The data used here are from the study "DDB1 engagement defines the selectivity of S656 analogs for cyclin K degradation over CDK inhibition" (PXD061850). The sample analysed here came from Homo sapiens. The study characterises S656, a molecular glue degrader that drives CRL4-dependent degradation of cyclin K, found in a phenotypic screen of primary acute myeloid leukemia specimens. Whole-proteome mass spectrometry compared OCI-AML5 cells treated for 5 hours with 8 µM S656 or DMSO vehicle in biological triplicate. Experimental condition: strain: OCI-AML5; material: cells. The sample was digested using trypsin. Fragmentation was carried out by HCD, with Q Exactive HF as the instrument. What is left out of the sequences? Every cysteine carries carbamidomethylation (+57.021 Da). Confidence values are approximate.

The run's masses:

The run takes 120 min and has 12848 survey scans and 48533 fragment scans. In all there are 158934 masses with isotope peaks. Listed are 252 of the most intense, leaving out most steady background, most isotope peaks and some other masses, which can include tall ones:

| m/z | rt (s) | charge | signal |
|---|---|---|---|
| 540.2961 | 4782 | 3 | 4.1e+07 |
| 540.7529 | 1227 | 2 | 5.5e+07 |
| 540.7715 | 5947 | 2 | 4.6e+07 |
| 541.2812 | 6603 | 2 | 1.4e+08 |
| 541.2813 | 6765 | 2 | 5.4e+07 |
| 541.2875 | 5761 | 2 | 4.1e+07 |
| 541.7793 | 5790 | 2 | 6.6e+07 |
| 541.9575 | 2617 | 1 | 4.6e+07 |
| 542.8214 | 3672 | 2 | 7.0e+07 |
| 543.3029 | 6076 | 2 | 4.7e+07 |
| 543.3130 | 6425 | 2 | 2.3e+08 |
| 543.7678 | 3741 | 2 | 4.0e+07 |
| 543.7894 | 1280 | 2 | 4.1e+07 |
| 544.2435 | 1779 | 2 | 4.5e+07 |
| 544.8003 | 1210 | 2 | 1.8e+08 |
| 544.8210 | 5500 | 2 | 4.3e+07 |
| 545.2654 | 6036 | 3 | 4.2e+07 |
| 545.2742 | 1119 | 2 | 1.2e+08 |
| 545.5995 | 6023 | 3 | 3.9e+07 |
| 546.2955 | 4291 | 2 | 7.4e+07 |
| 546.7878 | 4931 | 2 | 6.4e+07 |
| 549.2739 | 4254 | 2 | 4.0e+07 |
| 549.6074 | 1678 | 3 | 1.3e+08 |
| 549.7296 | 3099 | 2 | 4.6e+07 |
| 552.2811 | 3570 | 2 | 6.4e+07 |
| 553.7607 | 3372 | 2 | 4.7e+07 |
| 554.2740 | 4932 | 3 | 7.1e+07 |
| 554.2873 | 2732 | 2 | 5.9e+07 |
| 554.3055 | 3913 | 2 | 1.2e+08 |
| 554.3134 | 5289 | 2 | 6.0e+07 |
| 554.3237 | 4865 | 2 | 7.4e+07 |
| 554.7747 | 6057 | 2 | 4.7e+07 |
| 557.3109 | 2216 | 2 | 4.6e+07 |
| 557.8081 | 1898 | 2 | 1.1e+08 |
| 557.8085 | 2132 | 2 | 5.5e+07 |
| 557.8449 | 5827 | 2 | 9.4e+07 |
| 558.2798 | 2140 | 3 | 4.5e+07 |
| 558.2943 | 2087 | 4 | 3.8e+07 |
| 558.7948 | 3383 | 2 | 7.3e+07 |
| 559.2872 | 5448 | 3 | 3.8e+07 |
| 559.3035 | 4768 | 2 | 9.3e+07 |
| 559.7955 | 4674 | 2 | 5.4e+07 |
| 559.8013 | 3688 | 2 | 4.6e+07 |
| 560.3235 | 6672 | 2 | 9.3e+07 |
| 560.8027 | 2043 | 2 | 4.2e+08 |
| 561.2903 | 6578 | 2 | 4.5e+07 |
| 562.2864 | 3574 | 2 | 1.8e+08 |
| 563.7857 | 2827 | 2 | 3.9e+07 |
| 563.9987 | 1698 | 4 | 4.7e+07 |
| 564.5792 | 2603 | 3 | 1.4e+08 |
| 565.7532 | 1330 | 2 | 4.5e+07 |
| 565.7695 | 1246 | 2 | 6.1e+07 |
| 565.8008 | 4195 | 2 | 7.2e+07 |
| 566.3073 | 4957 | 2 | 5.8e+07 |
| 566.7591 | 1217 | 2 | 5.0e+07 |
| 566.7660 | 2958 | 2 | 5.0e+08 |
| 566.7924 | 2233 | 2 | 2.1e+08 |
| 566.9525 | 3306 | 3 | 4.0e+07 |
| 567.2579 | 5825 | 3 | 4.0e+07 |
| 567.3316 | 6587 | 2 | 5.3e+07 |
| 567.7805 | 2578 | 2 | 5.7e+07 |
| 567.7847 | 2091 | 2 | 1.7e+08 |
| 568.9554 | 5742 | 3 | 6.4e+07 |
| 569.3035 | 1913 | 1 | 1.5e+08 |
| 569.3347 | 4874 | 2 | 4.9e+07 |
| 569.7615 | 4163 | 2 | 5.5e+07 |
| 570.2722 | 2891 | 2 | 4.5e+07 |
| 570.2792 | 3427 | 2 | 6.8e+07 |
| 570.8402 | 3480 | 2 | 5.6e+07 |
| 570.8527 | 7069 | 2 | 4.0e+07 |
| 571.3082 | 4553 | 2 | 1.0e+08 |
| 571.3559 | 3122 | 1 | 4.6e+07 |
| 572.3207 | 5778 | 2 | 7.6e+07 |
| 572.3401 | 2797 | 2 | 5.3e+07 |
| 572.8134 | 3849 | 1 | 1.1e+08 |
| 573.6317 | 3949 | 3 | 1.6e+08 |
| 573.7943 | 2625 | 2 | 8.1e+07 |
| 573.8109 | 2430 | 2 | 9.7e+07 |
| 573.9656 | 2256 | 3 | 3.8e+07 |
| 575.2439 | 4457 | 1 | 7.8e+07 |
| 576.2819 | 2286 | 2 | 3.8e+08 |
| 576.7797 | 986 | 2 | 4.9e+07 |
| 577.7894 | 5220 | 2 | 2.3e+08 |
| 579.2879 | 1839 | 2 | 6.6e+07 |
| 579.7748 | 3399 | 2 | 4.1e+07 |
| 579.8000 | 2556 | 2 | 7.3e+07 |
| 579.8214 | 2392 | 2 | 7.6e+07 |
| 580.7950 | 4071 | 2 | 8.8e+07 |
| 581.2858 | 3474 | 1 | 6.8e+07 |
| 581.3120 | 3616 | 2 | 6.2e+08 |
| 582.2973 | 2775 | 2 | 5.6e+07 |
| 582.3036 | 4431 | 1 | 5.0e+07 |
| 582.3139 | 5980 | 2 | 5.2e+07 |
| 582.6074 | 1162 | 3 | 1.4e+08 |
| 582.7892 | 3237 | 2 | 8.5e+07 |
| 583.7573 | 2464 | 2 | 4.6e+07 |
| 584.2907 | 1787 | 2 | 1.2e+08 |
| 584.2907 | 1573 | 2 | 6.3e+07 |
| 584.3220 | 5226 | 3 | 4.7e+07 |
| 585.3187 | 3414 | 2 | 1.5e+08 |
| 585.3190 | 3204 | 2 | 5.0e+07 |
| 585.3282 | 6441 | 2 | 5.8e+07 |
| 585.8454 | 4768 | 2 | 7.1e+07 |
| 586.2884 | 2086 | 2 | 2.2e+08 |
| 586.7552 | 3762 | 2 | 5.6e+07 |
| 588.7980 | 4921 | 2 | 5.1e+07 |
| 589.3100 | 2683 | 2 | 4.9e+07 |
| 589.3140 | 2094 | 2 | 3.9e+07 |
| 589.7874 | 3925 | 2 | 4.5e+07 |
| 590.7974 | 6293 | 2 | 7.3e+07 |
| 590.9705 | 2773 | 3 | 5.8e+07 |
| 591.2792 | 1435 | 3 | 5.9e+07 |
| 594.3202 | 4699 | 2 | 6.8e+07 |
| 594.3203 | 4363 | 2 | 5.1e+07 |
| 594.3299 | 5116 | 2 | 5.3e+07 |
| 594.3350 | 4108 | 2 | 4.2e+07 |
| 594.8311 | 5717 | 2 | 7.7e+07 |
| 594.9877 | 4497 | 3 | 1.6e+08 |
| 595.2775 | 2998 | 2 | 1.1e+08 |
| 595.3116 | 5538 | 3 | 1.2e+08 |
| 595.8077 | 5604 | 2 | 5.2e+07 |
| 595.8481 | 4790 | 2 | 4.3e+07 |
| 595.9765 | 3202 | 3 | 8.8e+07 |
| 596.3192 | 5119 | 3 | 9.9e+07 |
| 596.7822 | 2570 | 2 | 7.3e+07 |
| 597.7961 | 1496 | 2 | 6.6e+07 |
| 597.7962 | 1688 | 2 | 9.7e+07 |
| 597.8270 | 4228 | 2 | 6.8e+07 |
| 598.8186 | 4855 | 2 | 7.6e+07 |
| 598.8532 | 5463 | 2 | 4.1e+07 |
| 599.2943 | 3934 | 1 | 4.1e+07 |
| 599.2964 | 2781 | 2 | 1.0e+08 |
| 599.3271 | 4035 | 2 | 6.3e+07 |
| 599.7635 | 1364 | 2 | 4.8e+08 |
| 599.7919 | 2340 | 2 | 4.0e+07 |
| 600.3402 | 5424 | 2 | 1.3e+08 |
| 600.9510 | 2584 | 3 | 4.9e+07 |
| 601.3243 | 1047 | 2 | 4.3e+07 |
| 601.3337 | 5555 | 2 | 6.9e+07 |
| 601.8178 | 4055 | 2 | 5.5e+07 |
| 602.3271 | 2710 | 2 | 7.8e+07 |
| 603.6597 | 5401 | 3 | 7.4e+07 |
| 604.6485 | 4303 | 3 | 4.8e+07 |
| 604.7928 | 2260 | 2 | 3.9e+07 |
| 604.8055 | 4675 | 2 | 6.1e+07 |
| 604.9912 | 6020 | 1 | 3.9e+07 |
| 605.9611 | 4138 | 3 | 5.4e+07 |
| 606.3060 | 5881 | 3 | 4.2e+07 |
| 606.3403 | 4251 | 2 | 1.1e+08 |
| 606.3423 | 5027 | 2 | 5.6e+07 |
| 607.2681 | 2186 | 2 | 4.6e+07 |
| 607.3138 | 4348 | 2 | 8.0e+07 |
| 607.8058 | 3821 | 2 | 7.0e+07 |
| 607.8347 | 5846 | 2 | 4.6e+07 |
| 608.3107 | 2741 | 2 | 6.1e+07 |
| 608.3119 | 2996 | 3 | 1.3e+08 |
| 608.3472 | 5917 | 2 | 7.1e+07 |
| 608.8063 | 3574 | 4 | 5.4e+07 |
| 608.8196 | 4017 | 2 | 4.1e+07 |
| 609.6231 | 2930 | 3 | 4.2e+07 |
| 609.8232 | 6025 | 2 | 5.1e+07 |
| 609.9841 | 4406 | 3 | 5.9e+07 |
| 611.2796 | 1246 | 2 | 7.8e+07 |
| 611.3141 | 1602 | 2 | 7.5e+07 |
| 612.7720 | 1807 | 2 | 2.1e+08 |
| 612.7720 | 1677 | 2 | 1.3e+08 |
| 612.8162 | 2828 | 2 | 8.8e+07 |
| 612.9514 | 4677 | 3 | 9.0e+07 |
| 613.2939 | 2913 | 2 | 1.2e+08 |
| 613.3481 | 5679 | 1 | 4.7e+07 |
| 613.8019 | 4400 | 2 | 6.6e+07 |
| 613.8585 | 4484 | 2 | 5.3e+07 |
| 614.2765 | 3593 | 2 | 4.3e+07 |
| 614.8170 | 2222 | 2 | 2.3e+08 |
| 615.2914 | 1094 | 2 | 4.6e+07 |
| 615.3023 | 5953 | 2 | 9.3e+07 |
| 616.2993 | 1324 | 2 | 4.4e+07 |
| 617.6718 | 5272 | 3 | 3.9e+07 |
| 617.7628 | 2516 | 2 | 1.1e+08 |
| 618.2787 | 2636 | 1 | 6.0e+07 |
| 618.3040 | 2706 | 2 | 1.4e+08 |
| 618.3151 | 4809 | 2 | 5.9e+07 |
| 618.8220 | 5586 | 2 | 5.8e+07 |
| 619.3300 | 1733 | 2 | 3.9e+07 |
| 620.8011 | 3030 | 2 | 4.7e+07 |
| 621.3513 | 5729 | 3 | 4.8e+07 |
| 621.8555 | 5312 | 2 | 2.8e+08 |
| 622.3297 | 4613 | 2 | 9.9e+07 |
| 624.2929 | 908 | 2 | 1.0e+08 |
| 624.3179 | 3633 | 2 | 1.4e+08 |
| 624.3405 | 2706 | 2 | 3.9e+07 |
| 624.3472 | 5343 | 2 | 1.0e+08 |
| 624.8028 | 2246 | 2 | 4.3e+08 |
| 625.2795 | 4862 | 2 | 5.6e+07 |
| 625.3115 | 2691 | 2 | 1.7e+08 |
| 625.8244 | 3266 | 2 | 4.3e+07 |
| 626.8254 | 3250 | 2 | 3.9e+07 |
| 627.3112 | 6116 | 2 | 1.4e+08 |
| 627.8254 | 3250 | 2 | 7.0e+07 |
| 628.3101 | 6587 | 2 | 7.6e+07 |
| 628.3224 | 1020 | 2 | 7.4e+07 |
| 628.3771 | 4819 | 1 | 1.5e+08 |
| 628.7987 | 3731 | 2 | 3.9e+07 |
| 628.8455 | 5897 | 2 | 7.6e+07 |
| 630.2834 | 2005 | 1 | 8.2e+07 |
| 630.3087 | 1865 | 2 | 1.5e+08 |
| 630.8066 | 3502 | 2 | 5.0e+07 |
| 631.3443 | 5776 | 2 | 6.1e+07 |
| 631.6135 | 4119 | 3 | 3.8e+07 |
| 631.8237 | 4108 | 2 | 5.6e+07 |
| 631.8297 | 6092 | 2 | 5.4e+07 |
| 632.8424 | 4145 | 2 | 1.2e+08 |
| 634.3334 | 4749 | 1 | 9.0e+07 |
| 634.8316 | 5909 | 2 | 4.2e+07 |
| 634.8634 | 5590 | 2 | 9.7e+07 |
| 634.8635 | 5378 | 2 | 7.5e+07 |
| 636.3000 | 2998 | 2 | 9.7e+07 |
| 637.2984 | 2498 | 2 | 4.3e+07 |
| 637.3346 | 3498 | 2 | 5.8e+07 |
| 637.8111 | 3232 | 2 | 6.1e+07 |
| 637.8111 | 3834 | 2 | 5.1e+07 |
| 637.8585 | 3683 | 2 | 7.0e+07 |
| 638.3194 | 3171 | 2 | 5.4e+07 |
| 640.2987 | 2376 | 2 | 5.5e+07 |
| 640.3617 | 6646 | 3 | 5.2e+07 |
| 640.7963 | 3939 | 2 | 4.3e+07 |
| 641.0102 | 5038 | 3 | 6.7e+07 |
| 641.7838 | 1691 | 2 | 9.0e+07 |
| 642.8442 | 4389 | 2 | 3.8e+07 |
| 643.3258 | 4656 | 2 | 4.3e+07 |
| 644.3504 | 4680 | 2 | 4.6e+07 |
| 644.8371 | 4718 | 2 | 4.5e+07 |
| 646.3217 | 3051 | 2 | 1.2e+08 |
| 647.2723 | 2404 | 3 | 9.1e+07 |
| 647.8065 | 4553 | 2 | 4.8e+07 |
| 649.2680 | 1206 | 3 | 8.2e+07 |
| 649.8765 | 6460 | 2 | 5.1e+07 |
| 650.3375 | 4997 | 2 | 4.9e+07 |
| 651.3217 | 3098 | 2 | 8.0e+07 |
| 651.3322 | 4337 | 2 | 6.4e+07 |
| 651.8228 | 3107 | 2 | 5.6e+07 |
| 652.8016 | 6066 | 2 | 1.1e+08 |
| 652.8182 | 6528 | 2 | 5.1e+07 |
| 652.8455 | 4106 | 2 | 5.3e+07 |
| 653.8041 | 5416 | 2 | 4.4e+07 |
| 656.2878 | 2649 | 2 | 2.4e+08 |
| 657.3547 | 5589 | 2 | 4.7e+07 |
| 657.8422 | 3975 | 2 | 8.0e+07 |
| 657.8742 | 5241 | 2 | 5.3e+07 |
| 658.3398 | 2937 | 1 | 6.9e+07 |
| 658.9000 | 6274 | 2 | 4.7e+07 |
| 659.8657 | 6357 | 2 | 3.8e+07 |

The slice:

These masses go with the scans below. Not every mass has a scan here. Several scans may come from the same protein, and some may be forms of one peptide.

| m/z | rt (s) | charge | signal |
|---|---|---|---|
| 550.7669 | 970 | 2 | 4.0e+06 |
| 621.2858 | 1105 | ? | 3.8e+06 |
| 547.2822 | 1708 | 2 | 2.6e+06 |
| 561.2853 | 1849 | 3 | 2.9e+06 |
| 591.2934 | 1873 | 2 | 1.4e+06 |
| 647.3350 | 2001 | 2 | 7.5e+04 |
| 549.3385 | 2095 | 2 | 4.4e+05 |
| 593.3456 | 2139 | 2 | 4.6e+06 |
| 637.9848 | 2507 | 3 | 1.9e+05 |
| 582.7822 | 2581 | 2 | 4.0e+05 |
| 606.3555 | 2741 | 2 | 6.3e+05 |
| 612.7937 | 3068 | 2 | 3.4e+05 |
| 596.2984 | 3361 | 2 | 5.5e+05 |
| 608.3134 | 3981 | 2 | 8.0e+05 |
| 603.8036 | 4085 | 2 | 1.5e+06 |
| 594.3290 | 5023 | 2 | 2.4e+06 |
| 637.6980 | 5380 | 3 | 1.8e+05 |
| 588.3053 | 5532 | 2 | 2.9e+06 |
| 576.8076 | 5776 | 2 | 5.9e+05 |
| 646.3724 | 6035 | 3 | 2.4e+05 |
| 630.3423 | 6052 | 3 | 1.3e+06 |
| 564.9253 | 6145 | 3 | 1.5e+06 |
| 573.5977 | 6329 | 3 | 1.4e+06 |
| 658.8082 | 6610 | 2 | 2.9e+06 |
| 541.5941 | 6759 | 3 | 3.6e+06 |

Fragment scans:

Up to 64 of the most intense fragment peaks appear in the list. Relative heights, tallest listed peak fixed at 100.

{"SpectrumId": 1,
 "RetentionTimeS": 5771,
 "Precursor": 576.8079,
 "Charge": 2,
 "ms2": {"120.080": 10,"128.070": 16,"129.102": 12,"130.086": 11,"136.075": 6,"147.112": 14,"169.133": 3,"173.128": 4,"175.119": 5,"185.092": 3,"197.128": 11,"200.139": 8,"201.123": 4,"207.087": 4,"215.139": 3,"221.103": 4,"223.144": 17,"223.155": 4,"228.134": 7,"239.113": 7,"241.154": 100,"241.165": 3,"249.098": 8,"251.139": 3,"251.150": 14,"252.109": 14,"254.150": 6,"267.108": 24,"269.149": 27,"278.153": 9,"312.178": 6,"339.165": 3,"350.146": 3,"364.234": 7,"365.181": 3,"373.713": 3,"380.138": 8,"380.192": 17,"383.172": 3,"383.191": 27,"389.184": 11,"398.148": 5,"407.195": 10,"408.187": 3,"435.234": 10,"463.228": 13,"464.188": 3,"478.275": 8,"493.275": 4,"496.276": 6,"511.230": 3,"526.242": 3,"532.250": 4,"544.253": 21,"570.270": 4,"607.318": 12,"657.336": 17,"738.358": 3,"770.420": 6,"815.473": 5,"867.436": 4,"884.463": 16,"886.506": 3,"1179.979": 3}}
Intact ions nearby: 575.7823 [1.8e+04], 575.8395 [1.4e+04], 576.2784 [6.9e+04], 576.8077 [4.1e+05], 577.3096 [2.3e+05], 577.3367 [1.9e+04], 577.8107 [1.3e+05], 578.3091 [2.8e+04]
Interpreted peaks: 128.070: a1; 129.102: y1-H2O; 130.086: y1-NH3; 147.112: y1; 200.139: LN-CO internal; 223.155: LH-CO internal; 228.134: LN internal; 239.113: HE-CO internal; 241.154: a2; 249.098: HE-H2O internal; 251.139: b2-H2O; 251.150: LH internal; 267.108: HE internal; 269.149: b2; 278.153: y2; 364.234: ILH internal; 365.181: b3-H2O; 373.713: b6++; 380.138: HEM-H2O internal; 380.192: LHE internal; 383.191: b3; 389.184: y3-H2O; 398.148: HEM internal; 407.195: y3; 478.275: NILH internal; 493.275: ILHE internal; 496.276: b4; 511.230: LHEM internal; 526.242: y4-H2O; 544.253: y4; 657.336: y5; 770.420: y6; 867.436: y7-NH3; 884.463: y7
Top candidate: (+26.02)-ELNILHEMK (90%)

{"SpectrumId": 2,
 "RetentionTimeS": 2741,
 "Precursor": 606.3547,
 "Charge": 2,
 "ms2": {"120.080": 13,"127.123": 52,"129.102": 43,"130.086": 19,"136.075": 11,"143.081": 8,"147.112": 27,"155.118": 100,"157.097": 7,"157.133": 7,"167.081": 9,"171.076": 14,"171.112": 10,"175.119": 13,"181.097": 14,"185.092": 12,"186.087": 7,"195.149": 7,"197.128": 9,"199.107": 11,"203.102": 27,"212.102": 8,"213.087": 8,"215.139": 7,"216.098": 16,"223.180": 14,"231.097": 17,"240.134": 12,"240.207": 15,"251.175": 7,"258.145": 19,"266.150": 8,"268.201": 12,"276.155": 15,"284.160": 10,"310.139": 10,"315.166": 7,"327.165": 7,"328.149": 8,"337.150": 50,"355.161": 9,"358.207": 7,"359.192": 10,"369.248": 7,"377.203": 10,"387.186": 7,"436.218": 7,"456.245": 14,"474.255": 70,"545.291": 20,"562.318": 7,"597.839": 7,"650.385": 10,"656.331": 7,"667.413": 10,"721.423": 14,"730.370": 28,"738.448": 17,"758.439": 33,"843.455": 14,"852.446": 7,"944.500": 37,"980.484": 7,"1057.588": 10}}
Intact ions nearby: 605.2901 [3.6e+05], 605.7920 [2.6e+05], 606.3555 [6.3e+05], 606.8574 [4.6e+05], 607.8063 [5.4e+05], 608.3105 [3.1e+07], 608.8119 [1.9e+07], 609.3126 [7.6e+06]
Interpreted peaks: 127.123: a1; 129.102: y1-H2O; 130.086: y1-NH3; 147.112: y1; 155.118: b1; 171.112: IG internal; 181.097: PT-H2O internal; 186.087: GQ internal; 197.128: IT-H2O internal; 199.107: PT internal; 203.102: TE-CO internal; 213.087: TE-H2O internal; 215.139: IT internal; 231.097: TE internal; 240.207: a2; 251.175: b2-NH3; 258.145: y2-H2O; 268.201: b2; 276.155: y2; 310.139: PTE-H2O internal; 328.149: PTE internal; 359.192: y3-H2O; 369.248: b3; 377.203: y3; 456.245: y4-H2O; 474.255: y4; 545.291: y5; 597.839: prec-NH3++; 650.385: b6-NH3; 667.413: b6; 721.423: b7-NH3; 730.370: y7; 738.448: b7; 843.455: y8; 944.500: y9; 1057.588: y10
Top candidate: (+26.02)-KITIGQAPTEK (90%)

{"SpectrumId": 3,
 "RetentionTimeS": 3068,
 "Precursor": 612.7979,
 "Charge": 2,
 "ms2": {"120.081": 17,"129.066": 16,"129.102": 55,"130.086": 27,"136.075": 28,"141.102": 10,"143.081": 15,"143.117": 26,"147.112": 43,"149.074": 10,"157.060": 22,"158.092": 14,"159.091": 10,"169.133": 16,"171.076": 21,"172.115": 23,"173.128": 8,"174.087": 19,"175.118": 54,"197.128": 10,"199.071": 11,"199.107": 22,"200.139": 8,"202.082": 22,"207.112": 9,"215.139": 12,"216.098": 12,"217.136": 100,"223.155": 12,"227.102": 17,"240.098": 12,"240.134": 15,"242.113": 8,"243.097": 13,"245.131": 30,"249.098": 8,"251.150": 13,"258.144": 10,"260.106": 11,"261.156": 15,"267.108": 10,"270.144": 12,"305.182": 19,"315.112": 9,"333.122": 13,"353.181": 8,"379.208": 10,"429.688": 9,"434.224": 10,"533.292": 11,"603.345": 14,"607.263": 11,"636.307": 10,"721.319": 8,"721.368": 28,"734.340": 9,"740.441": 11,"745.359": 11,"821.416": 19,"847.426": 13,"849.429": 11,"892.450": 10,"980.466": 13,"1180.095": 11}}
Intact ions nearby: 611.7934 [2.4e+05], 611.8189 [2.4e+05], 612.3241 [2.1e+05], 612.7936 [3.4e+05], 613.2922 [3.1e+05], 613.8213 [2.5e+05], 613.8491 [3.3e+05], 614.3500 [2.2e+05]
Interpreted peaks: 129.102: y1-H2O; 130.086: y1-NH3; 147.112: y1; 200.139: y2-H2O; 217.136: a2; 245.131: b2; 258.144: y5-H2O++; 305.182: y3; 434.224: y4; 533.292: y5; 721.368: y7; 849.429: y8; 980.466: y9
Top candidate: MLMQSTVESAK (90%)

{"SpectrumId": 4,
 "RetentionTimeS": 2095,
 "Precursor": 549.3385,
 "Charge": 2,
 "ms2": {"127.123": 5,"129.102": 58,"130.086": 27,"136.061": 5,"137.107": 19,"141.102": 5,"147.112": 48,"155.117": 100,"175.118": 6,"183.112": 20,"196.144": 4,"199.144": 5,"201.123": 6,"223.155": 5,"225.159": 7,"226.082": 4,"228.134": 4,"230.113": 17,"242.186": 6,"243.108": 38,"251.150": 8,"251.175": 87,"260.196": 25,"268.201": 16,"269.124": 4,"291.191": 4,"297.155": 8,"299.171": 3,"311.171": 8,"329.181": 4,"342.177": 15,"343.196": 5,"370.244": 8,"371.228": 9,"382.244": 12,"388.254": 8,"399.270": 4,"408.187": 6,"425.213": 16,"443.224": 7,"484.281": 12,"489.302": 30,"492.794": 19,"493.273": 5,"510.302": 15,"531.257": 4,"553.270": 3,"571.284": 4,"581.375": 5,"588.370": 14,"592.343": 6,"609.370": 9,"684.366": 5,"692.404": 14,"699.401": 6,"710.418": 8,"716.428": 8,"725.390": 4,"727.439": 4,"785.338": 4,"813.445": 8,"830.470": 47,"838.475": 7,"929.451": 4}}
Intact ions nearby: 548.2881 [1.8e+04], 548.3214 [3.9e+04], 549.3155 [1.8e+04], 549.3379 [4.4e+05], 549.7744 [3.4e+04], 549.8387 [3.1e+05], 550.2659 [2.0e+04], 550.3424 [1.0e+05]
Interpreted peaks: 129.102: y1-H2O; 130.086: y1-NH3; 147.112: y1; 183.112: VT-H2O internal; 201.123: VT internal; 228.134: QV internal; 230.113: TQ internal; 242.186: y2-H2O; 243.108: NQ internal; 251.175: b2-NH3; 260.196: y2; 268.201: b2; 311.171: QVT-H2O internal; 329.181: QVT internal; 342.177: NQV internal; 343.196: TQL internal; 370.244: y3-H2O; 371.228: y3-NH3; 382.244: b3; 388.254: y3; 443.224: NQVT internal; 489.302: y4; 493.273: b4-NH3; 510.302: b4; 581.375: a5; 588.370: y5; 592.343: b5-NH3; 609.370: b5; 692.404: b6-H2O; 699.401: y6-NH3; 710.418: b6; 716.428: y6; 813.445: y7-NH3; 830.470: y7; 838.475: b7
Top candidate: (+26.02)-LKNQVTQLK (90%)

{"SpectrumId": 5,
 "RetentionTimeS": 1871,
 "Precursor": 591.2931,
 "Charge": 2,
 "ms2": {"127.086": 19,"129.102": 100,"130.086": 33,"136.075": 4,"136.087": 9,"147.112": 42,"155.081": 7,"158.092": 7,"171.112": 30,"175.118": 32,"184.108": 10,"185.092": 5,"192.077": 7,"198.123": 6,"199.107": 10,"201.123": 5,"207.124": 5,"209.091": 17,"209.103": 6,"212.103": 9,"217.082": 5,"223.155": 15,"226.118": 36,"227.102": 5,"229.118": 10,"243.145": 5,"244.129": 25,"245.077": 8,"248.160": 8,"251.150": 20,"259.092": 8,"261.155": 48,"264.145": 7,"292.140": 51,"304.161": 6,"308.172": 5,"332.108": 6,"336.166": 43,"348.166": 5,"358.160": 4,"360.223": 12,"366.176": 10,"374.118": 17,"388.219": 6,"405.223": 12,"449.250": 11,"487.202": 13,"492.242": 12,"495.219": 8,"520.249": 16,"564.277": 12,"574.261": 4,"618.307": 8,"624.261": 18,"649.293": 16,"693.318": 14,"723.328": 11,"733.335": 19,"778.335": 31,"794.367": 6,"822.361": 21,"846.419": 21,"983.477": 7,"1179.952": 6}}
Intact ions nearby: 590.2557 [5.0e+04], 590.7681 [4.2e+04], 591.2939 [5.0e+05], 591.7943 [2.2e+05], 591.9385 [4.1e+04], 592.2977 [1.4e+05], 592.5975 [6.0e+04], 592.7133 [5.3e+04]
Interpreted peaks: 129.102: y1-H2O; 130.086: y1-NH3; 147.112: y1; 171.112: a2; 199.107: b2; 243.145: y2-H2O; 244.129: y2-NH3; 261.155: y2; 308.172: a3; 336.166: b3; 358.160: LDE internal; 360.223: y3; 366.176: HLD internal; 374.118: DEE internal; 449.250: b4; 487.202: LDEE internal; 492.242: y8++; 495.219: HLDE internal; 564.277: b5; 618.307: y5; 693.318: b6; 733.335: y6; 794.367: a7; 822.361: b7; 846.419: y7; 983.477: y8
Top candidate: (+26.02)-TAHLDEEVNK (90%)

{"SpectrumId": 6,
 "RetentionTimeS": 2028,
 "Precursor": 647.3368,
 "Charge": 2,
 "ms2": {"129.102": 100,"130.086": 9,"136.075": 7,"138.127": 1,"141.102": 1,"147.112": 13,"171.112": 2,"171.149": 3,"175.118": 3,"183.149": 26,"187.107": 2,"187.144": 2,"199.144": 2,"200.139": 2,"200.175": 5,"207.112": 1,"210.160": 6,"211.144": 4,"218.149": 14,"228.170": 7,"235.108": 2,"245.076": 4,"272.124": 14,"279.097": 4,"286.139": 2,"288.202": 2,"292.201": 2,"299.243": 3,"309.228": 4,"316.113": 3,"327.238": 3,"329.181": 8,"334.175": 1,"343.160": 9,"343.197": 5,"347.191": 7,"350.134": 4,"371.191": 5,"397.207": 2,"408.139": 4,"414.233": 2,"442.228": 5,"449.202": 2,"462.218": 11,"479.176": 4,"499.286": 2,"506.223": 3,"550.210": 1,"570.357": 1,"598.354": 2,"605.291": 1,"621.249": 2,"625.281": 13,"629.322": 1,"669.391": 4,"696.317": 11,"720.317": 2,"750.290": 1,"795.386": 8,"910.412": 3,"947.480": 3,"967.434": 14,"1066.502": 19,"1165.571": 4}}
Interpreted peaks: 129.102: y1-H2O; 130.086: y1-NH3; 136.075: immonium Y; 147.112: y1; 171.112: VA internal; 171.149: VV-CO internal; 199.144: VV internal; 200.139: y2-H2O; 200.175: a2; 207.112: AY-CO internal; 210.160: b2-H2O; 211.144: b2-NH3; 218.149: y2; 228.170: b2; 235.108: AY internal; 245.076: DE internal; 272.124: VGD internal; 279.097: YD internal; 286.139: DVA internal; 299.243: a3; 309.228: b3-H2O; 316.113: DEA internal; 327.238: b3; 329.181: y3-H2O; 334.175: VAY internal; 343.160: GDVA internal; 347.191: y3; 350.134: AYD internal; 371.191: VVGD internal; 408.139: YDE internal; 449.202: DVAY internal; 462.218: y4; 479.176: AYDE internal; 499.286: b5; 570.357: a6; 598.354: b6; 625.281: y5; 669.391: b7; 696.317: y6; 795.386: y7; 910.412: y8; 947.480: b9; 967.434: y9; 1066.502: y10; 1165.571: y11
Top candidate: KVVGDVAYDEAK (99%)

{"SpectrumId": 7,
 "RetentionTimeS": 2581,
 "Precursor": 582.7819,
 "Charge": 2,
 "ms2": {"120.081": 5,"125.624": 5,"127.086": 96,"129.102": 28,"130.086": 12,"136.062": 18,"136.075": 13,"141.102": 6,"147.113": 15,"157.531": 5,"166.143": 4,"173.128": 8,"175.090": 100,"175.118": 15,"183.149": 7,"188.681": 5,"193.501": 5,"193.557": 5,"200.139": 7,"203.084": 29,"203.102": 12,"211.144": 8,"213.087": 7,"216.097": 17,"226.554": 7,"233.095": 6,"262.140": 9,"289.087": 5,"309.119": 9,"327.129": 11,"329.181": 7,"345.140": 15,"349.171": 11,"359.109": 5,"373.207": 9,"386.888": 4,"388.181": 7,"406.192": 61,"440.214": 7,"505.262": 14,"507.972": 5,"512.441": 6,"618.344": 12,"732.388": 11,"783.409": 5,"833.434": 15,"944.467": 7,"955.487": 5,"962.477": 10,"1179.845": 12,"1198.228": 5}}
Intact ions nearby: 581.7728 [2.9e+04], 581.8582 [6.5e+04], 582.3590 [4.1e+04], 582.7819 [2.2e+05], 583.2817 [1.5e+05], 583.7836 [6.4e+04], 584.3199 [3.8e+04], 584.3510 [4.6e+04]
Interpreted peaks: 129.102: y1-H2O; 130.086: y1-NH3; 147.113: y1; 175.090: a2; 203.084: b2; 216.097: TN internal; 262.140: y2; 327.129: ETN-H2O internal; 329.181: TNL internal; 345.140: ETN internal; 349.171: y3; 388.181: y4-H2O; 406.192: y4; 505.262: y5; 618.344: y6; 732.388: y7; 833.434: y8; 944.467: y9-H2O; 962.477: y9
Top candidate: AMETNLVGSDK (99%)

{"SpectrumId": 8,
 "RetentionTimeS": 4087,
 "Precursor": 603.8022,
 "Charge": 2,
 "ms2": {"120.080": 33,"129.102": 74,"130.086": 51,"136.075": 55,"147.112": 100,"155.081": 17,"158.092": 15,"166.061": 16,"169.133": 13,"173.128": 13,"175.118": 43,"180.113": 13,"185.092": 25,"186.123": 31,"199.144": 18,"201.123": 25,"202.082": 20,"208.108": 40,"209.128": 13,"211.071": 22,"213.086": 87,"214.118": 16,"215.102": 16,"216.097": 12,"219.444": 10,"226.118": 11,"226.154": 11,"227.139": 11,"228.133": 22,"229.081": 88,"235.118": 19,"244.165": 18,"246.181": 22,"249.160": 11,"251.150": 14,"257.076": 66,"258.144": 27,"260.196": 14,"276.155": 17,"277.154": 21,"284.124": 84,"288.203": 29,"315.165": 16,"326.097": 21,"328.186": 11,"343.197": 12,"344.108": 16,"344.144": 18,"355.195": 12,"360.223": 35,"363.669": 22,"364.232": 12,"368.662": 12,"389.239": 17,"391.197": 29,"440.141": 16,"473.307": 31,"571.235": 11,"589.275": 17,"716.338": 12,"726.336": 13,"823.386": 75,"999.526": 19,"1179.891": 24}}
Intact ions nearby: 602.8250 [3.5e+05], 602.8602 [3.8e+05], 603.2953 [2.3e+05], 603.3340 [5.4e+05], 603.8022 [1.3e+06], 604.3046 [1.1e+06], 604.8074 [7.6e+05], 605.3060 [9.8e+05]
Interpreted peaks: 129.102: y1-H2O; 130.086: y1-NH3; 136.075: immonium Y; 147.112: y1; 229.081: a2; 246.181: y2; 257.076: b2; 315.165: SNL internal; 326.097: b3-H2O; 343.197: y3-NH3; 344.108: b3; 360.223: y3; 391.197: NLY internal; 440.141: b4-H2O; 473.307: y4; 571.235: b5
Top candidate: (+26.02)-DDSNLYINVK (85%)

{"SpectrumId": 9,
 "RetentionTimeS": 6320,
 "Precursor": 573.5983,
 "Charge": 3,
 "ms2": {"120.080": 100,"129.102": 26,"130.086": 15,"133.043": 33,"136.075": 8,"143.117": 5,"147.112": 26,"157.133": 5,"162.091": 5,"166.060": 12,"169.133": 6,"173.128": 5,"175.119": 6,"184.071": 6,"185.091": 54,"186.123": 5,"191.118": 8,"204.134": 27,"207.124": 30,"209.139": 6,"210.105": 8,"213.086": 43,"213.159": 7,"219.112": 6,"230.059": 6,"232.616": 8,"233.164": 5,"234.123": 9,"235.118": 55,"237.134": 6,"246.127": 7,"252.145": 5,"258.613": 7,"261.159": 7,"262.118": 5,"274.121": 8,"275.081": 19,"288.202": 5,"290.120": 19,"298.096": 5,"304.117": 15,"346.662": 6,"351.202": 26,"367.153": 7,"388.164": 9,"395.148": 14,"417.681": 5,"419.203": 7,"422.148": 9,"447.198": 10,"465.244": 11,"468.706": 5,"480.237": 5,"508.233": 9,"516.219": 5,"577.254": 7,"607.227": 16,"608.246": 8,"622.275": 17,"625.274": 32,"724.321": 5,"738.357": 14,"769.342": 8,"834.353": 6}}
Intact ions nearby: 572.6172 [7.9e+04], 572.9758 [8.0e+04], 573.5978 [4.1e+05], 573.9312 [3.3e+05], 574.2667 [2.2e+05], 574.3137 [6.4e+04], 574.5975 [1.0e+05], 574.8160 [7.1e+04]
Interpreted peaks: 120.080: immonium F; 129.102: y1-H2O; 130.086: y1-NH3; 133.043: immonium C(cam); 147.112: y1; 185.091: a2; 186.123: y2-H2O; 204.134: y2; 207.124: PH-CO internal; 213.086: b2; 233.164: FL-CO internal; 234.123: NF-CO internal; 235.118: PH internal; 246.127: CL-CO internal; 261.159: FL internal; 262.118: NF internal; 274.121: CL internal; 275.081: CN internal; 298.096: HC internal; 304.117: b5++; 351.202: y3; 388.164: CLN internal; 395.148: PHC internal; 417.681: b7++; 419.203: a4; 422.148: CNF internal; 447.198: b4; 465.244: y4; 508.233: PHCL internal; 607.227: b5; 608.246: y5-NH3; 622.275: PHCLN internal; 625.274: y5; 738.357: y6; 769.342: PHCLNF internal; 834.353: b7
Top candidate: (+26.02)-ADPHCLNFLCNFGK (85%)

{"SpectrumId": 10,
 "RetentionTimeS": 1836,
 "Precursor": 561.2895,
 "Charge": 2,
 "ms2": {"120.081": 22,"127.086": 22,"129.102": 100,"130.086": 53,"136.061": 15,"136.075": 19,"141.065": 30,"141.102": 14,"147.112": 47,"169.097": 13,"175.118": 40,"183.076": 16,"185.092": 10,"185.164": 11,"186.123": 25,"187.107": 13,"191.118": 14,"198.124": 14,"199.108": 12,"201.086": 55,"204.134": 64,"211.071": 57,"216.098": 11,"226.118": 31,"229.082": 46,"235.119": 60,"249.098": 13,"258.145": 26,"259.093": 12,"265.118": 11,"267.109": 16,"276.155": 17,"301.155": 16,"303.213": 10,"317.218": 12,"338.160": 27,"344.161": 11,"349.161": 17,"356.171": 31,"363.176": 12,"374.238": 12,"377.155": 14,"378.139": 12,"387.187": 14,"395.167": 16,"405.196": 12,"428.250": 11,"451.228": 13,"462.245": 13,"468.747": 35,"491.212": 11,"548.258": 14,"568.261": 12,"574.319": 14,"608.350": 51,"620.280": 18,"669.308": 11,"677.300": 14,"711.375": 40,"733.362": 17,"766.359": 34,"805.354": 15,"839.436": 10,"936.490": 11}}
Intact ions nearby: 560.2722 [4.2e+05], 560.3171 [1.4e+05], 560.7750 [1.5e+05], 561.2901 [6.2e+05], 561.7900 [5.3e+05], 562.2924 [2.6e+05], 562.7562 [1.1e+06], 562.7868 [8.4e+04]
Interpreted peaks: 129.102: y1-H2O; 130.086: y1-NH3; 147.112: y1; 186.123: y2-H2O; 187.107: y2-NH3; 204.134: y2; 226.118: GAP internal; 317.218: y3; 363.176: PQH internal; 377.155: QHE-H2O internal; 395.167: QHE internal; 428.250: y4-NH3; 468.747: y8++; 548.258: b6; 574.319: y5; 620.280: PQHEQ internal; 677.300: b7; 711.375: y6; 733.362: PQHEQI internal; 805.354: b8; 839.436: y7; 936.490: y8
Top candidate: GGAPQHEQIGK (99%)

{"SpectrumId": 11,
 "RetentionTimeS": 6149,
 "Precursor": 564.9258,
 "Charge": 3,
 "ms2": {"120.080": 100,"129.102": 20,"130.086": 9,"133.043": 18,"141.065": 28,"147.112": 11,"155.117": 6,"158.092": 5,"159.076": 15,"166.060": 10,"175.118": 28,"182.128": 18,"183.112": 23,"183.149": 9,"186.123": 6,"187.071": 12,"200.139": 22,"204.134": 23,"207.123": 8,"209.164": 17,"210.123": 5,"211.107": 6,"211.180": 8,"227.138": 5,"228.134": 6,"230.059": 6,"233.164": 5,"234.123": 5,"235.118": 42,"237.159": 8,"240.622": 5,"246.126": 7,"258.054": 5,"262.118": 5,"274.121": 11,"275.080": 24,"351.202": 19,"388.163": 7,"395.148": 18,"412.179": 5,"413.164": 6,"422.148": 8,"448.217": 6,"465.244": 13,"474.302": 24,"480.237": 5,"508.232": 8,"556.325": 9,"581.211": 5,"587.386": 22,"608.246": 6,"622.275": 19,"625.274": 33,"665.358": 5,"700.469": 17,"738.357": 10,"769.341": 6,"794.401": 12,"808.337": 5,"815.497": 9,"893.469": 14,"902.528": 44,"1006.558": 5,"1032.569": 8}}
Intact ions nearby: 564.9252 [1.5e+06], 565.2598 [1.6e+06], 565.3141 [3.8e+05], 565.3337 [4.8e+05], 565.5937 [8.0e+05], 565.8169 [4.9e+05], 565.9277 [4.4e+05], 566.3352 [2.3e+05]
Compared with scan 9, this peptide measures about 26.02 Da lighter. Shared peaks include that scan's y1, y2, y3, y4, y5 and y6. Shifted by that mass: that scan's b2 to 187.071, b5 to 581.211, b7 to 808.337.
Interpreted peaks: 120.080: immonium F; 129.102: y1-H2O; 130.086: y1-NH3; 133.043: immonium C(cam); 147.112: y1; 159.076: a2; 186.123: y2-H2O; 187.071: b2; 204.134: y2; 351.202: y3; 388.163: CLN internal; 395.148: PHC internal; 422.148: CNF internal; 448.217: y4-NH3; 465.244: y4; 508.232: PHCL internal; 581.211: b5; 608.246: y5-NH3; 622.275: PHCLN internal; 625.274: y5; 738.357: y6; 769.341: PHCLNF internal; 808.337: b7
Top candidate: ADPHCLNFLCNFGK (99%)

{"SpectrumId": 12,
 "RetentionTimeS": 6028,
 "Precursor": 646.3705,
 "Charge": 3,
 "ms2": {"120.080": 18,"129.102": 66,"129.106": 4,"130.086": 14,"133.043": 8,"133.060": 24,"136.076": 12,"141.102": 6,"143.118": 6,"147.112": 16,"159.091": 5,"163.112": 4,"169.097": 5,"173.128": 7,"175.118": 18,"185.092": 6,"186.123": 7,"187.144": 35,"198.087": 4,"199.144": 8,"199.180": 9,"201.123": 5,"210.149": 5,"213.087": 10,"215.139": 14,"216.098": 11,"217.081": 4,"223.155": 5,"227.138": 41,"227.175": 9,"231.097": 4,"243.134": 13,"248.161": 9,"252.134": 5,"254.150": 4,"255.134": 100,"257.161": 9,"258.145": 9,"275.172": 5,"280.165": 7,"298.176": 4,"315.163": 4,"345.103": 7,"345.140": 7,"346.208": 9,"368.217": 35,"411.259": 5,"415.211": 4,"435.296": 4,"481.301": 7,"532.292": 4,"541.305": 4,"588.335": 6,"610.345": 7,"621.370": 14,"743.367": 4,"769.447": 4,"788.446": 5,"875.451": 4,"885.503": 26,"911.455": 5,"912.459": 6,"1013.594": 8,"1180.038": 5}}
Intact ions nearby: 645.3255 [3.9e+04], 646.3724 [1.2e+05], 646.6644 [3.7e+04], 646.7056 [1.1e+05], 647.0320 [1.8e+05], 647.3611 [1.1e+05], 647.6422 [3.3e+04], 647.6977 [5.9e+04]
Interpreted peaks: 129.102: y1-H2O; 130.086: y1-NH3; 147.112: y1; 227.138: a2; 255.134: b2; 257.161: y2-H2O; 258.145: y2-NH3; 275.172: y2; 280.165: PSI-H2O internal; 298.176: PSI internal; 315.163: TNV internal; 345.140: ETN internal; 346.208: y3; 368.217: b3; 411.259: PSIL internal; 481.301: b4; 588.335: y5; 610.345: b5; 788.446: y7; 885.503: y8; 1013.594: y9
Top candidate: (+26.02)-LDIIETNVKPSILEAQK (90%)

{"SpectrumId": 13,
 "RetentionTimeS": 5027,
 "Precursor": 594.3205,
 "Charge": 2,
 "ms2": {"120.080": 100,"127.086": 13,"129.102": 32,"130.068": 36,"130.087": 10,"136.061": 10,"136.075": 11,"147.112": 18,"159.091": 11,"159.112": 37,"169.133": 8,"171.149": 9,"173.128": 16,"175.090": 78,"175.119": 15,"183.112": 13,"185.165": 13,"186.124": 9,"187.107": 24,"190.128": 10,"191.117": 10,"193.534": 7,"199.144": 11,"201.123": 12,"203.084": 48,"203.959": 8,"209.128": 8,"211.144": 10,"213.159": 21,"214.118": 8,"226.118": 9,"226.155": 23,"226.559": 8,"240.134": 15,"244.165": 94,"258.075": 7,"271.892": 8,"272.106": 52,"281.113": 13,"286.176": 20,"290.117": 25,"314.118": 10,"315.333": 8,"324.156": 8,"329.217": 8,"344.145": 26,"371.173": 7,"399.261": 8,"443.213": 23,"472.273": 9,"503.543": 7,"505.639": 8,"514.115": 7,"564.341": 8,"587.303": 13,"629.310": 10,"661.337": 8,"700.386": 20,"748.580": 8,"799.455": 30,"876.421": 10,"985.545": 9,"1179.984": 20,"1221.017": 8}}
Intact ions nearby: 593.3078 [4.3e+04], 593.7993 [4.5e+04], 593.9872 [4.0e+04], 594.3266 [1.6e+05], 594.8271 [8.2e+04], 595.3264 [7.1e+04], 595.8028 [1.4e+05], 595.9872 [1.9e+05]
Interpreted peaks: 129.102: y1-H2O; 130.087: y1-NH3; 147.112: y1; 175.090: a2; 203.084: b2; 226.155: y2-H2O; 244.165: y2; 272.106: b3-H2O; 286.176: SVV internal; 290.117: b3; 344.145: IDD internal; 371.173: b4-H2O; 399.261: SVVI internal; 443.213: VIDD internal; 472.273: y4; 587.303: y5; 700.386: y6; 799.455: y7; 985.545: y9
Top candidate: MASVVIDDLPK (99%)

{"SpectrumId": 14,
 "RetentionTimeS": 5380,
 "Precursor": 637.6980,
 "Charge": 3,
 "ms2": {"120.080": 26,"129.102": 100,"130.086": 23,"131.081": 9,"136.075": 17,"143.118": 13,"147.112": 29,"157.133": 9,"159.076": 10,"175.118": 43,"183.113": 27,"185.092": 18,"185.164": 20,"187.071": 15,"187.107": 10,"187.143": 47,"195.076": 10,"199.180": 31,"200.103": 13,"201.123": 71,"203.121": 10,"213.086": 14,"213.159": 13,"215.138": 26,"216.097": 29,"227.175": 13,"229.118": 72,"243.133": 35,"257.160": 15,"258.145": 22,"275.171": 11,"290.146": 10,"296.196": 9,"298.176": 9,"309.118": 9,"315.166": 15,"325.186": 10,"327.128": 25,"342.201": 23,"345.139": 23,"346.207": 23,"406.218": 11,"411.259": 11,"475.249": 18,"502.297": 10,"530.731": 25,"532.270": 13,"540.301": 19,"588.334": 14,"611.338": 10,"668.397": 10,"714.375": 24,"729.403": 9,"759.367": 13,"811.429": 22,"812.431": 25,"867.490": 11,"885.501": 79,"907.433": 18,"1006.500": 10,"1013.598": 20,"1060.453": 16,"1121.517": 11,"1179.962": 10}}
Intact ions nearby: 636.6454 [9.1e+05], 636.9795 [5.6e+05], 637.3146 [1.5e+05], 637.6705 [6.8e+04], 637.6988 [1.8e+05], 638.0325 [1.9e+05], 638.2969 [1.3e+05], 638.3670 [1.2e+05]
Against scan 12, the neutral mass is about 26.02 Da lighter. The peaks in common include that scan's y1, y2, y3, y5, y8 and y9. Shifted by that mass: that scan's b2 to 229.118, b3 to 342.201.
Interpreted peaks: 129.102: y1-H2O; 130.086: y1-NH3; 147.112: y1; 201.123: a2; 229.118: b2; 257.160: y2-H2O; 258.145: y2-NH3; 275.171: y2; 298.176: PSI internal; 315.166: TNV internal; 327.128: ETN-H2O internal; 342.201: b3; 345.139: ETN internal; 346.207: y3; 411.259: PSIL internal; 475.249: y4; 540.301: PSILE internal; 588.334: y5; 611.338: PSILEA internal; 867.490: y8-H2O; 885.501: y8; 1013.598: y9
Top candidate: LDIIETNVKPSILEAQK (99%)

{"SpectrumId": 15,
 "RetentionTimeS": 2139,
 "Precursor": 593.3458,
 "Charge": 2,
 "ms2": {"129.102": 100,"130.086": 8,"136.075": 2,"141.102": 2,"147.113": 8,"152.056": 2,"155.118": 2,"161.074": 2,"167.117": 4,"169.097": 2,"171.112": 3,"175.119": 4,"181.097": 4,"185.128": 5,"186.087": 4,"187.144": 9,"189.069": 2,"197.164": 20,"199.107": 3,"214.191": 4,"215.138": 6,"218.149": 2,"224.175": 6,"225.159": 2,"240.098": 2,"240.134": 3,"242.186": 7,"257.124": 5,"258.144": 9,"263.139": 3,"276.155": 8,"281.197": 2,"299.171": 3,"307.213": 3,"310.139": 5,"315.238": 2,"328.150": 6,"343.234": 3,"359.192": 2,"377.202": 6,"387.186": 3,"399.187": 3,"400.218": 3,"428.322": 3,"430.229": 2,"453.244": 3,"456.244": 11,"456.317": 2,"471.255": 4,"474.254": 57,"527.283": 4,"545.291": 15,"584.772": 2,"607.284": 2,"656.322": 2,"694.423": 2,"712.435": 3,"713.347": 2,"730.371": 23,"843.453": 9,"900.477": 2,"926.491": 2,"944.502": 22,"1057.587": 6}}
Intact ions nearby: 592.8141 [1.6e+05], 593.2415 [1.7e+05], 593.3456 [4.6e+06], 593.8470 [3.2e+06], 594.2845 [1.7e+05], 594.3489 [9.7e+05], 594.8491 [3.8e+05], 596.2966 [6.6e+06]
Relative to scan 2, this peptide measures about 26.02 Da lighter. Shared peaks include scan 2's y2, y3, y4, y5, y7, y8, y9 and y10. Shifted by that mass: scan 2's b2 to 242.186, b3 to 343.234, b7 to 712.435.
Interpreted peaks: 129.102: y1-H2O; 130.086: y1-NH3; 141.102: AP-CO internal; 147.113: y1; 169.097: AP internal; 171.112: IG internal; 181.097: PT-H2O internal; 186.087: GQ internal; 187.144: IT-CO internal; 199.107: PT internal; 214.191: a2; 215.138: IT internal; 224.175: b2-H2O; 225.159: b2-NH3; 242.186: b2; 257.124: GQA internal; 258.144: y2-H2O; 276.155: y2; 299.171: IGQ internal; 310.139: PTE-H2O internal; 315.238: a3; 328.150: PTE internal; 343.234: b3; 359.192: y3-H2O; 377.202: y3; 399.187: APTE internal; 400.218: TIGQ internal; 428.322: a4; 456.244: y4-H2O; 456.317: b4; 474.254: y4; 527.283: y5-H2O; 545.291: y5; 656.322: y6-NH3; 694.423: b7-H2O; 712.435: b7; 713.347: y7-NH3; 730.371: y7; 843.453: y8; 926.491: y9-H2O; 944.502: y9; 1057.587: y10
Top candidate: KITIGQAPTEK (99%)

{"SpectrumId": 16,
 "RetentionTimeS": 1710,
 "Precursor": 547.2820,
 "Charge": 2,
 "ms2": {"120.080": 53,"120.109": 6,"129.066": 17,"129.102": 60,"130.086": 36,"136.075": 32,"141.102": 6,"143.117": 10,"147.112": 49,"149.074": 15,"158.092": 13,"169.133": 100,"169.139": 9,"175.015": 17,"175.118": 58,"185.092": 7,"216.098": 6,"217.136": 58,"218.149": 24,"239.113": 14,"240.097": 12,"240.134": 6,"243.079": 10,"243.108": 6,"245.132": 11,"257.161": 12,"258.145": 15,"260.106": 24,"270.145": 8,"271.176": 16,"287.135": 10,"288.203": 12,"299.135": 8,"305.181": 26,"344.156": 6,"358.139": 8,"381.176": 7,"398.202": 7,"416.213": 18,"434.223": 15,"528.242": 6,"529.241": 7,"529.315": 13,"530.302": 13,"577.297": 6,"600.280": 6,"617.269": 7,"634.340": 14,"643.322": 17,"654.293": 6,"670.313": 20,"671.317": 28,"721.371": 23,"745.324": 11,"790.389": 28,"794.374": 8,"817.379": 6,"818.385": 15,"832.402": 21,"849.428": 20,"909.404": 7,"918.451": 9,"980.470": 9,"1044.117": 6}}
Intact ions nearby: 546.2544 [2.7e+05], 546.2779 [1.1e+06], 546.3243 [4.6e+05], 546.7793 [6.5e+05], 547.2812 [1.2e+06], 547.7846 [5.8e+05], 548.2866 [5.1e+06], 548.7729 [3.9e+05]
Compared with scan 3, this peptide measures about 131.03 Da lighter. The peaks in common include that scan's y1, y3, y4, y7, y8 and y9.
Interpreted peaks: 129.102: y1-H2O; 130.086: y1-NH3; 147.112: y1; 217.136: a2; 218.149: y2; 245.132: b2; 258.145: y5-H2O++; 305.181: y3; 416.213: y4-H2O; 434.223: y4; 634.340: y6; 721.371: y7; 832.402: y8-NH3; 849.428: y8; 980.470: y9
Top candidate: LMQSTVESAK (99%)

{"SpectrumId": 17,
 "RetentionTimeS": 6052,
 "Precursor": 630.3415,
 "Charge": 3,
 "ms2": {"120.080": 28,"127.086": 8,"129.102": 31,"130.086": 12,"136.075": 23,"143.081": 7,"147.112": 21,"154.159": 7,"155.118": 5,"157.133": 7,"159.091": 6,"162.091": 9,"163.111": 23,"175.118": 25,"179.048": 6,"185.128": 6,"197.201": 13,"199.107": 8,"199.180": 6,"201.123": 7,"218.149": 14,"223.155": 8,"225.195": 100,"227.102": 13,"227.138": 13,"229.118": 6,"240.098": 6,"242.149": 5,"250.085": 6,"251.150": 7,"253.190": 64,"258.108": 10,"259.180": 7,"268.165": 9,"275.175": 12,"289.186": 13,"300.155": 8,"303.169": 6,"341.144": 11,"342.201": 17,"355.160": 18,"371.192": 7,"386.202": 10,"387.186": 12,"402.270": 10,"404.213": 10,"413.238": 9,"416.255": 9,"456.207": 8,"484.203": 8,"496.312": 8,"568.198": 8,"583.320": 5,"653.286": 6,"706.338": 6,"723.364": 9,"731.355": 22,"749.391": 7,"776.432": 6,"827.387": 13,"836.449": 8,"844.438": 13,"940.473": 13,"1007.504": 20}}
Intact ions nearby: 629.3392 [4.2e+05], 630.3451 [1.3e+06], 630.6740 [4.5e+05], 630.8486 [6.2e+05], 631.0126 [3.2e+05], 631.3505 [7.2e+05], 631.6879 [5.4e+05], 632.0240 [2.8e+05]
Interpreted peaks: none
Top candidate: none found

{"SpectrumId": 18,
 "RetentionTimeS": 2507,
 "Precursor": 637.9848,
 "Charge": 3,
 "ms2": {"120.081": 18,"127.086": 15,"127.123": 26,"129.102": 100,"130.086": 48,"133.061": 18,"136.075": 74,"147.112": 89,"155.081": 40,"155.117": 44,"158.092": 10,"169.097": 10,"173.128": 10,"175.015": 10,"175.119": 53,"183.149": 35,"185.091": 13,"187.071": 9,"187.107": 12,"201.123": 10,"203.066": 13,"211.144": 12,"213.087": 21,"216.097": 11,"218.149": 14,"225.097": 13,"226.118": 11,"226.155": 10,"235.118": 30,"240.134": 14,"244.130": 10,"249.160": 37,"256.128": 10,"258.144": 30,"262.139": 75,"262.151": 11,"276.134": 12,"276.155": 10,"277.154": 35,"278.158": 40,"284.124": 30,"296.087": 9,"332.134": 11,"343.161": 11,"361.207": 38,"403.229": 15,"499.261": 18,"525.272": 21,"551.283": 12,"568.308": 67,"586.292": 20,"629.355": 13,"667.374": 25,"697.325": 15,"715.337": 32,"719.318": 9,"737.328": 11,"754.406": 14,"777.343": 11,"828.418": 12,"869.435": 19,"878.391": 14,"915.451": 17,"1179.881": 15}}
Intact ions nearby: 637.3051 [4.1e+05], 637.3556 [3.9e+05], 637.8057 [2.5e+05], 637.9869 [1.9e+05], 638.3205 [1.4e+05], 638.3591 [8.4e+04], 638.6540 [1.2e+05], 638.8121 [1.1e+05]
Interpreted peaks: 127.123: a1; 129.102: y1-H2O; 130.086: y1-NH3; 147.112: y1; 155.117: b1; 226.155: b2; 258.144: y2-NH3; 343.161: LGGD internal; 499.261: y4; 551.283: b6-NH3; 568.308: b6; 586.292: y5; 667.374: b7; 697.325: y6-H2O; 715.337: y6; 754.406: b8; 828.418: y7; 869.435: b9; 915.451: y8
Top candidate: (+26.02)-KALGGDVSDQSLESHSQK (85%)

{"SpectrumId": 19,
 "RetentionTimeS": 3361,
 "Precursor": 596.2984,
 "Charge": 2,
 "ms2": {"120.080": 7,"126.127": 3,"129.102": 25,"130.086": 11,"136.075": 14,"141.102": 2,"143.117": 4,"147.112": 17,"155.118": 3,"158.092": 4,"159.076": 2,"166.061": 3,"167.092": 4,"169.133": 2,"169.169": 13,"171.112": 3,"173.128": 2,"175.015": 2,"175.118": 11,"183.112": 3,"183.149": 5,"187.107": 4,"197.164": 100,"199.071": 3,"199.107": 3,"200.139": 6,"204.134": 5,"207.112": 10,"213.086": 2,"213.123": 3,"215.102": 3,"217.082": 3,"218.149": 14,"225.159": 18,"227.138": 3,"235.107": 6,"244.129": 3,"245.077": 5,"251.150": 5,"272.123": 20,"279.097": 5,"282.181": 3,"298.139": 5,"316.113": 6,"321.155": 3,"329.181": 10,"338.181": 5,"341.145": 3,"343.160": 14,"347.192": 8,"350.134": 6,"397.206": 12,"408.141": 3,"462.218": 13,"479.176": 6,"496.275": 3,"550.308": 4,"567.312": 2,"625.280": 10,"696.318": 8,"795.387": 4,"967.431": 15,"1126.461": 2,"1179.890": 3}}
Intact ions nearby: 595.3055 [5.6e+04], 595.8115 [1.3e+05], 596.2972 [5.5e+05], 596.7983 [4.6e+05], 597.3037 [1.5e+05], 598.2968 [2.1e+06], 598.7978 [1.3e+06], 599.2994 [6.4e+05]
Relative to scan 6, the neutral mass is about 102.08 Da lighter. Shared peaks include scan 6's y1, y2, y3, y4, y5, y6, y7 and y9. Shifted by that mass: that scan's b3 to 225.159 (b2 here), b5 to 397.206 (b4 here), b6 to 496.275 (b5 here), b7 to 567.312 (b6 here).
Interpreted peaks: 129.102: y1-H2O; 130.086: y1-NH3; 136.075: immonium Y; 143.117: VA-CO internal; 147.112: y1; 171.112: VA internal; 187.107: DV-CO internal; 197.164: a2; 200.139: y2-H2O; 207.112: AY-CO internal; 215.102: DV internal; 217.082: DE-CO internal; 218.149: y2; 225.159: b2; 235.107: AY internal; 245.077: DE internal; 272.123: VGD internal; 279.097: YD internal; 282.181: b3; 316.113: DEA internal; 329.181: y3-H2O; 343.160: GDVA internal; 347.192: y3; 350.134: AYD internal; 397.206: b4; 408.141: YDE internal; 462.218: y4; 479.176: AYDE internal; 496.275: b5; 567.312: b6; 625.280: y5; 696.318: y6; 795.387: y7; 967.431: y9
Top candidate: (+26.02)-VVGDVAYDEAK (85%)

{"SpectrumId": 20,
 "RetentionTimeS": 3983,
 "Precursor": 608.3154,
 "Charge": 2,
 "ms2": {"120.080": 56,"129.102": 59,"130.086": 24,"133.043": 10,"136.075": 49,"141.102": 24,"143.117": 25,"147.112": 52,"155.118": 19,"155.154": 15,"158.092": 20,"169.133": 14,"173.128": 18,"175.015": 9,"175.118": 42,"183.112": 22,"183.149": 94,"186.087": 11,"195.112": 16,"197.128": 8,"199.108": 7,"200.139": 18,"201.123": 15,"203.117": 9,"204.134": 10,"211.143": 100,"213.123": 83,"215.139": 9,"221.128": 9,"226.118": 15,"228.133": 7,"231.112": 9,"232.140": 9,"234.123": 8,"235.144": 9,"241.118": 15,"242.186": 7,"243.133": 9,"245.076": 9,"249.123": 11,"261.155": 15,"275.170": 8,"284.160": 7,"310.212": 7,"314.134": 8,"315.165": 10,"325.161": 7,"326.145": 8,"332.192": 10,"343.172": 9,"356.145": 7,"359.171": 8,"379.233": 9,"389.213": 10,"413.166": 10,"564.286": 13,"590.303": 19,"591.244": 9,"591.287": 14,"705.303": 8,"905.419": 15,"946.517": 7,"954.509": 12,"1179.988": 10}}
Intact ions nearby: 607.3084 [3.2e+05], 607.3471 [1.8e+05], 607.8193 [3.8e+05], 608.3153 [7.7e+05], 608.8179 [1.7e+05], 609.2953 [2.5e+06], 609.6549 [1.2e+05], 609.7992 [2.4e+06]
Interpreted peaks: 129.102: y1-H2O; 130.086: y1-NH3; 147.112: y1; 204.134: y2; 213.123: a2; 241.118: b2; 275.170: y3; 356.145: b3; 389.213: y4; 413.166: b4
Top candidate: (+26.02)-DVDGLTSINAGK (70%)

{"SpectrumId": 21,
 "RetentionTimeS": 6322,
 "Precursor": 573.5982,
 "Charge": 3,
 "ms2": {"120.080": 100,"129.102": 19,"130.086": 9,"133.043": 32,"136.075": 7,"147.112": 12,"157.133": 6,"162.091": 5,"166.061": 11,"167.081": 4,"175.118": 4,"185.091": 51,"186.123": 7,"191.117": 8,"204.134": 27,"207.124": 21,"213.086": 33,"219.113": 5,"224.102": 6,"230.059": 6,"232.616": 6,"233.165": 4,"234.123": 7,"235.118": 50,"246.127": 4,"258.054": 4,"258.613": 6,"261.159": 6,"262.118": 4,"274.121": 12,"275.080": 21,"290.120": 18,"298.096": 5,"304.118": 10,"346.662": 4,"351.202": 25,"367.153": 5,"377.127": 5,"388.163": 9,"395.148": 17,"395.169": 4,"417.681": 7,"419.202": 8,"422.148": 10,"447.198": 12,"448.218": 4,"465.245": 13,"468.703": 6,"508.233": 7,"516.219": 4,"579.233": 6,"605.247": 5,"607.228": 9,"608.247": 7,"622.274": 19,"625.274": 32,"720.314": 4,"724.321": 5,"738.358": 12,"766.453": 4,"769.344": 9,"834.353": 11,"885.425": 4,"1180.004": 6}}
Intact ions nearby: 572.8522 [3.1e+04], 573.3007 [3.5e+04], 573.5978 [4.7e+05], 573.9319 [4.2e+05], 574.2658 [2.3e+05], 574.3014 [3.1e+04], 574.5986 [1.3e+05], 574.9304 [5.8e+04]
The same precursor as scan 9 and at about the same time. The peaks in common include scan 9's b7, b7++, y1, y2, y3, y4, y5 and y6.
Interpreted peaks: 120.080: immonium F; 129.102: y1-H2O; 130.086: y1-NH3; 133.043: immonium C(cam); 147.112: y1; 185.091: a2; 186.123: y2-H2O; 204.134: y2; 207.124: PH-CO internal; 213.086: b2; 224.102: b4++; 233.165: FL-CO internal; 234.123: NF-CO internal; 235.118: PH internal; 246.127: CL-CO internal; 261.159: FL internal; 262.118: NF internal; 274.121: CL internal; 275.080: CN internal; 298.096: HC internal; 304.118: b5++; 351.202: y3; 388.163: CLN internal; 395.148: PHC internal; 417.681: b7++; 419.202: a4; 422.148: CNF internal; 447.198: b4; 448.218: y4-NH3; 465.245: y4; 508.233: PHCL internal; 579.233: a5; 607.228: b5; 608.247: y5-NH3; 622.274: PHCLN internal; 625.274: y5; 720.314: b6; 738.358: y6; 769.344: PHCLNF internal; 834.353: b7; 885.425: y7
Top candidate: (+26.02)-ADPHCLNFLCNFGK (85%)

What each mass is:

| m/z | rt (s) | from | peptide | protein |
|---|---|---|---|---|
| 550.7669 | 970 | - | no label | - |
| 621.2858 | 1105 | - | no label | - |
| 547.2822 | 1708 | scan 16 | LMQSTVESAK | MTHFD1 |
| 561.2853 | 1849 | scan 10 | GGAPQHEQIGK | ITGA4 |
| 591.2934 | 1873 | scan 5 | (+26.02)-TAHLDEEVNK | MTHFD1 |
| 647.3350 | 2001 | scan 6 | KVVGDVAYDEAK | MTHFD1 |
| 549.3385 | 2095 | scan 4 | (+26.02)-LKNQVTQLK | MTHFD1 |
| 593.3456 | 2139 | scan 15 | KITIGQAPTEK | MTHFD1 |
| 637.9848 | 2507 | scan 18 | (+26.02)-KALGGDVSDQSLESHSQK | GPATCH8 |
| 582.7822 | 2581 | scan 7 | AMETNLVGSDK | ITGA4 |
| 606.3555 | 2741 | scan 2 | (+26.02)-KITIGQAPTEK | MTHFD1 |
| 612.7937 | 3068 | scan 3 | MLMQSTVESAK | MTHFD1 |
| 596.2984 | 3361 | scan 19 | (+26.02)-VVGDVAYDEAK | MTHFD1 |
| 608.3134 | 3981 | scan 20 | (+26.02)-DVDGLTSINAGK (uncertain) | MTHFD1, if the peptide is right |
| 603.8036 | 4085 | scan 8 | (+26.02)-DDSNLYINVK | MTHFD1 |
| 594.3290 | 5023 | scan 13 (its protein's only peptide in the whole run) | MASVVIDDLPK | ERCC6L (rests on one peptide) |
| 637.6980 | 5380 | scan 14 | LDIIETNVKPSILEAQK | ELP1 |
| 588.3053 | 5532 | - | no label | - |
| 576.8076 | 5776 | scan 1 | (+26.02)-ELNILHEMK | ITGA4 |
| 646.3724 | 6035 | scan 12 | (+26.02)-LDIIETNVKPSILEAQK | ELP1 |
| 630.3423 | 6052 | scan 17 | no label | - |
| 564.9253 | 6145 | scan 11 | ADPHCLNFLCNFGK | ITGA4 |
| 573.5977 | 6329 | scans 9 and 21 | (+26.02)-ADPHCLNFLCNFGK | ITGA4 |
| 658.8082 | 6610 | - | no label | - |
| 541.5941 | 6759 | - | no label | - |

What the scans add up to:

- Scans 1, 7, 9, 10, 11 and 21: 4 peptides of Integrin alpha-4 (ITGA4, P13612). These scans cover residues 270-280, 290-298, 353-363 and 893-906 of its 1032 residues.
- Scans 2, 3, 4, 5, 6, 8, 15, 16 and 19: 8 peptides of C-1-tetrahydrofolate synthase, cytoplasmic (MTHFD1, P11586). These scans cover residues 20-28, 47-56, 199-208, 251-262, 282-292 and 543-553 of its 935 residues. Scan 20 may belong here too.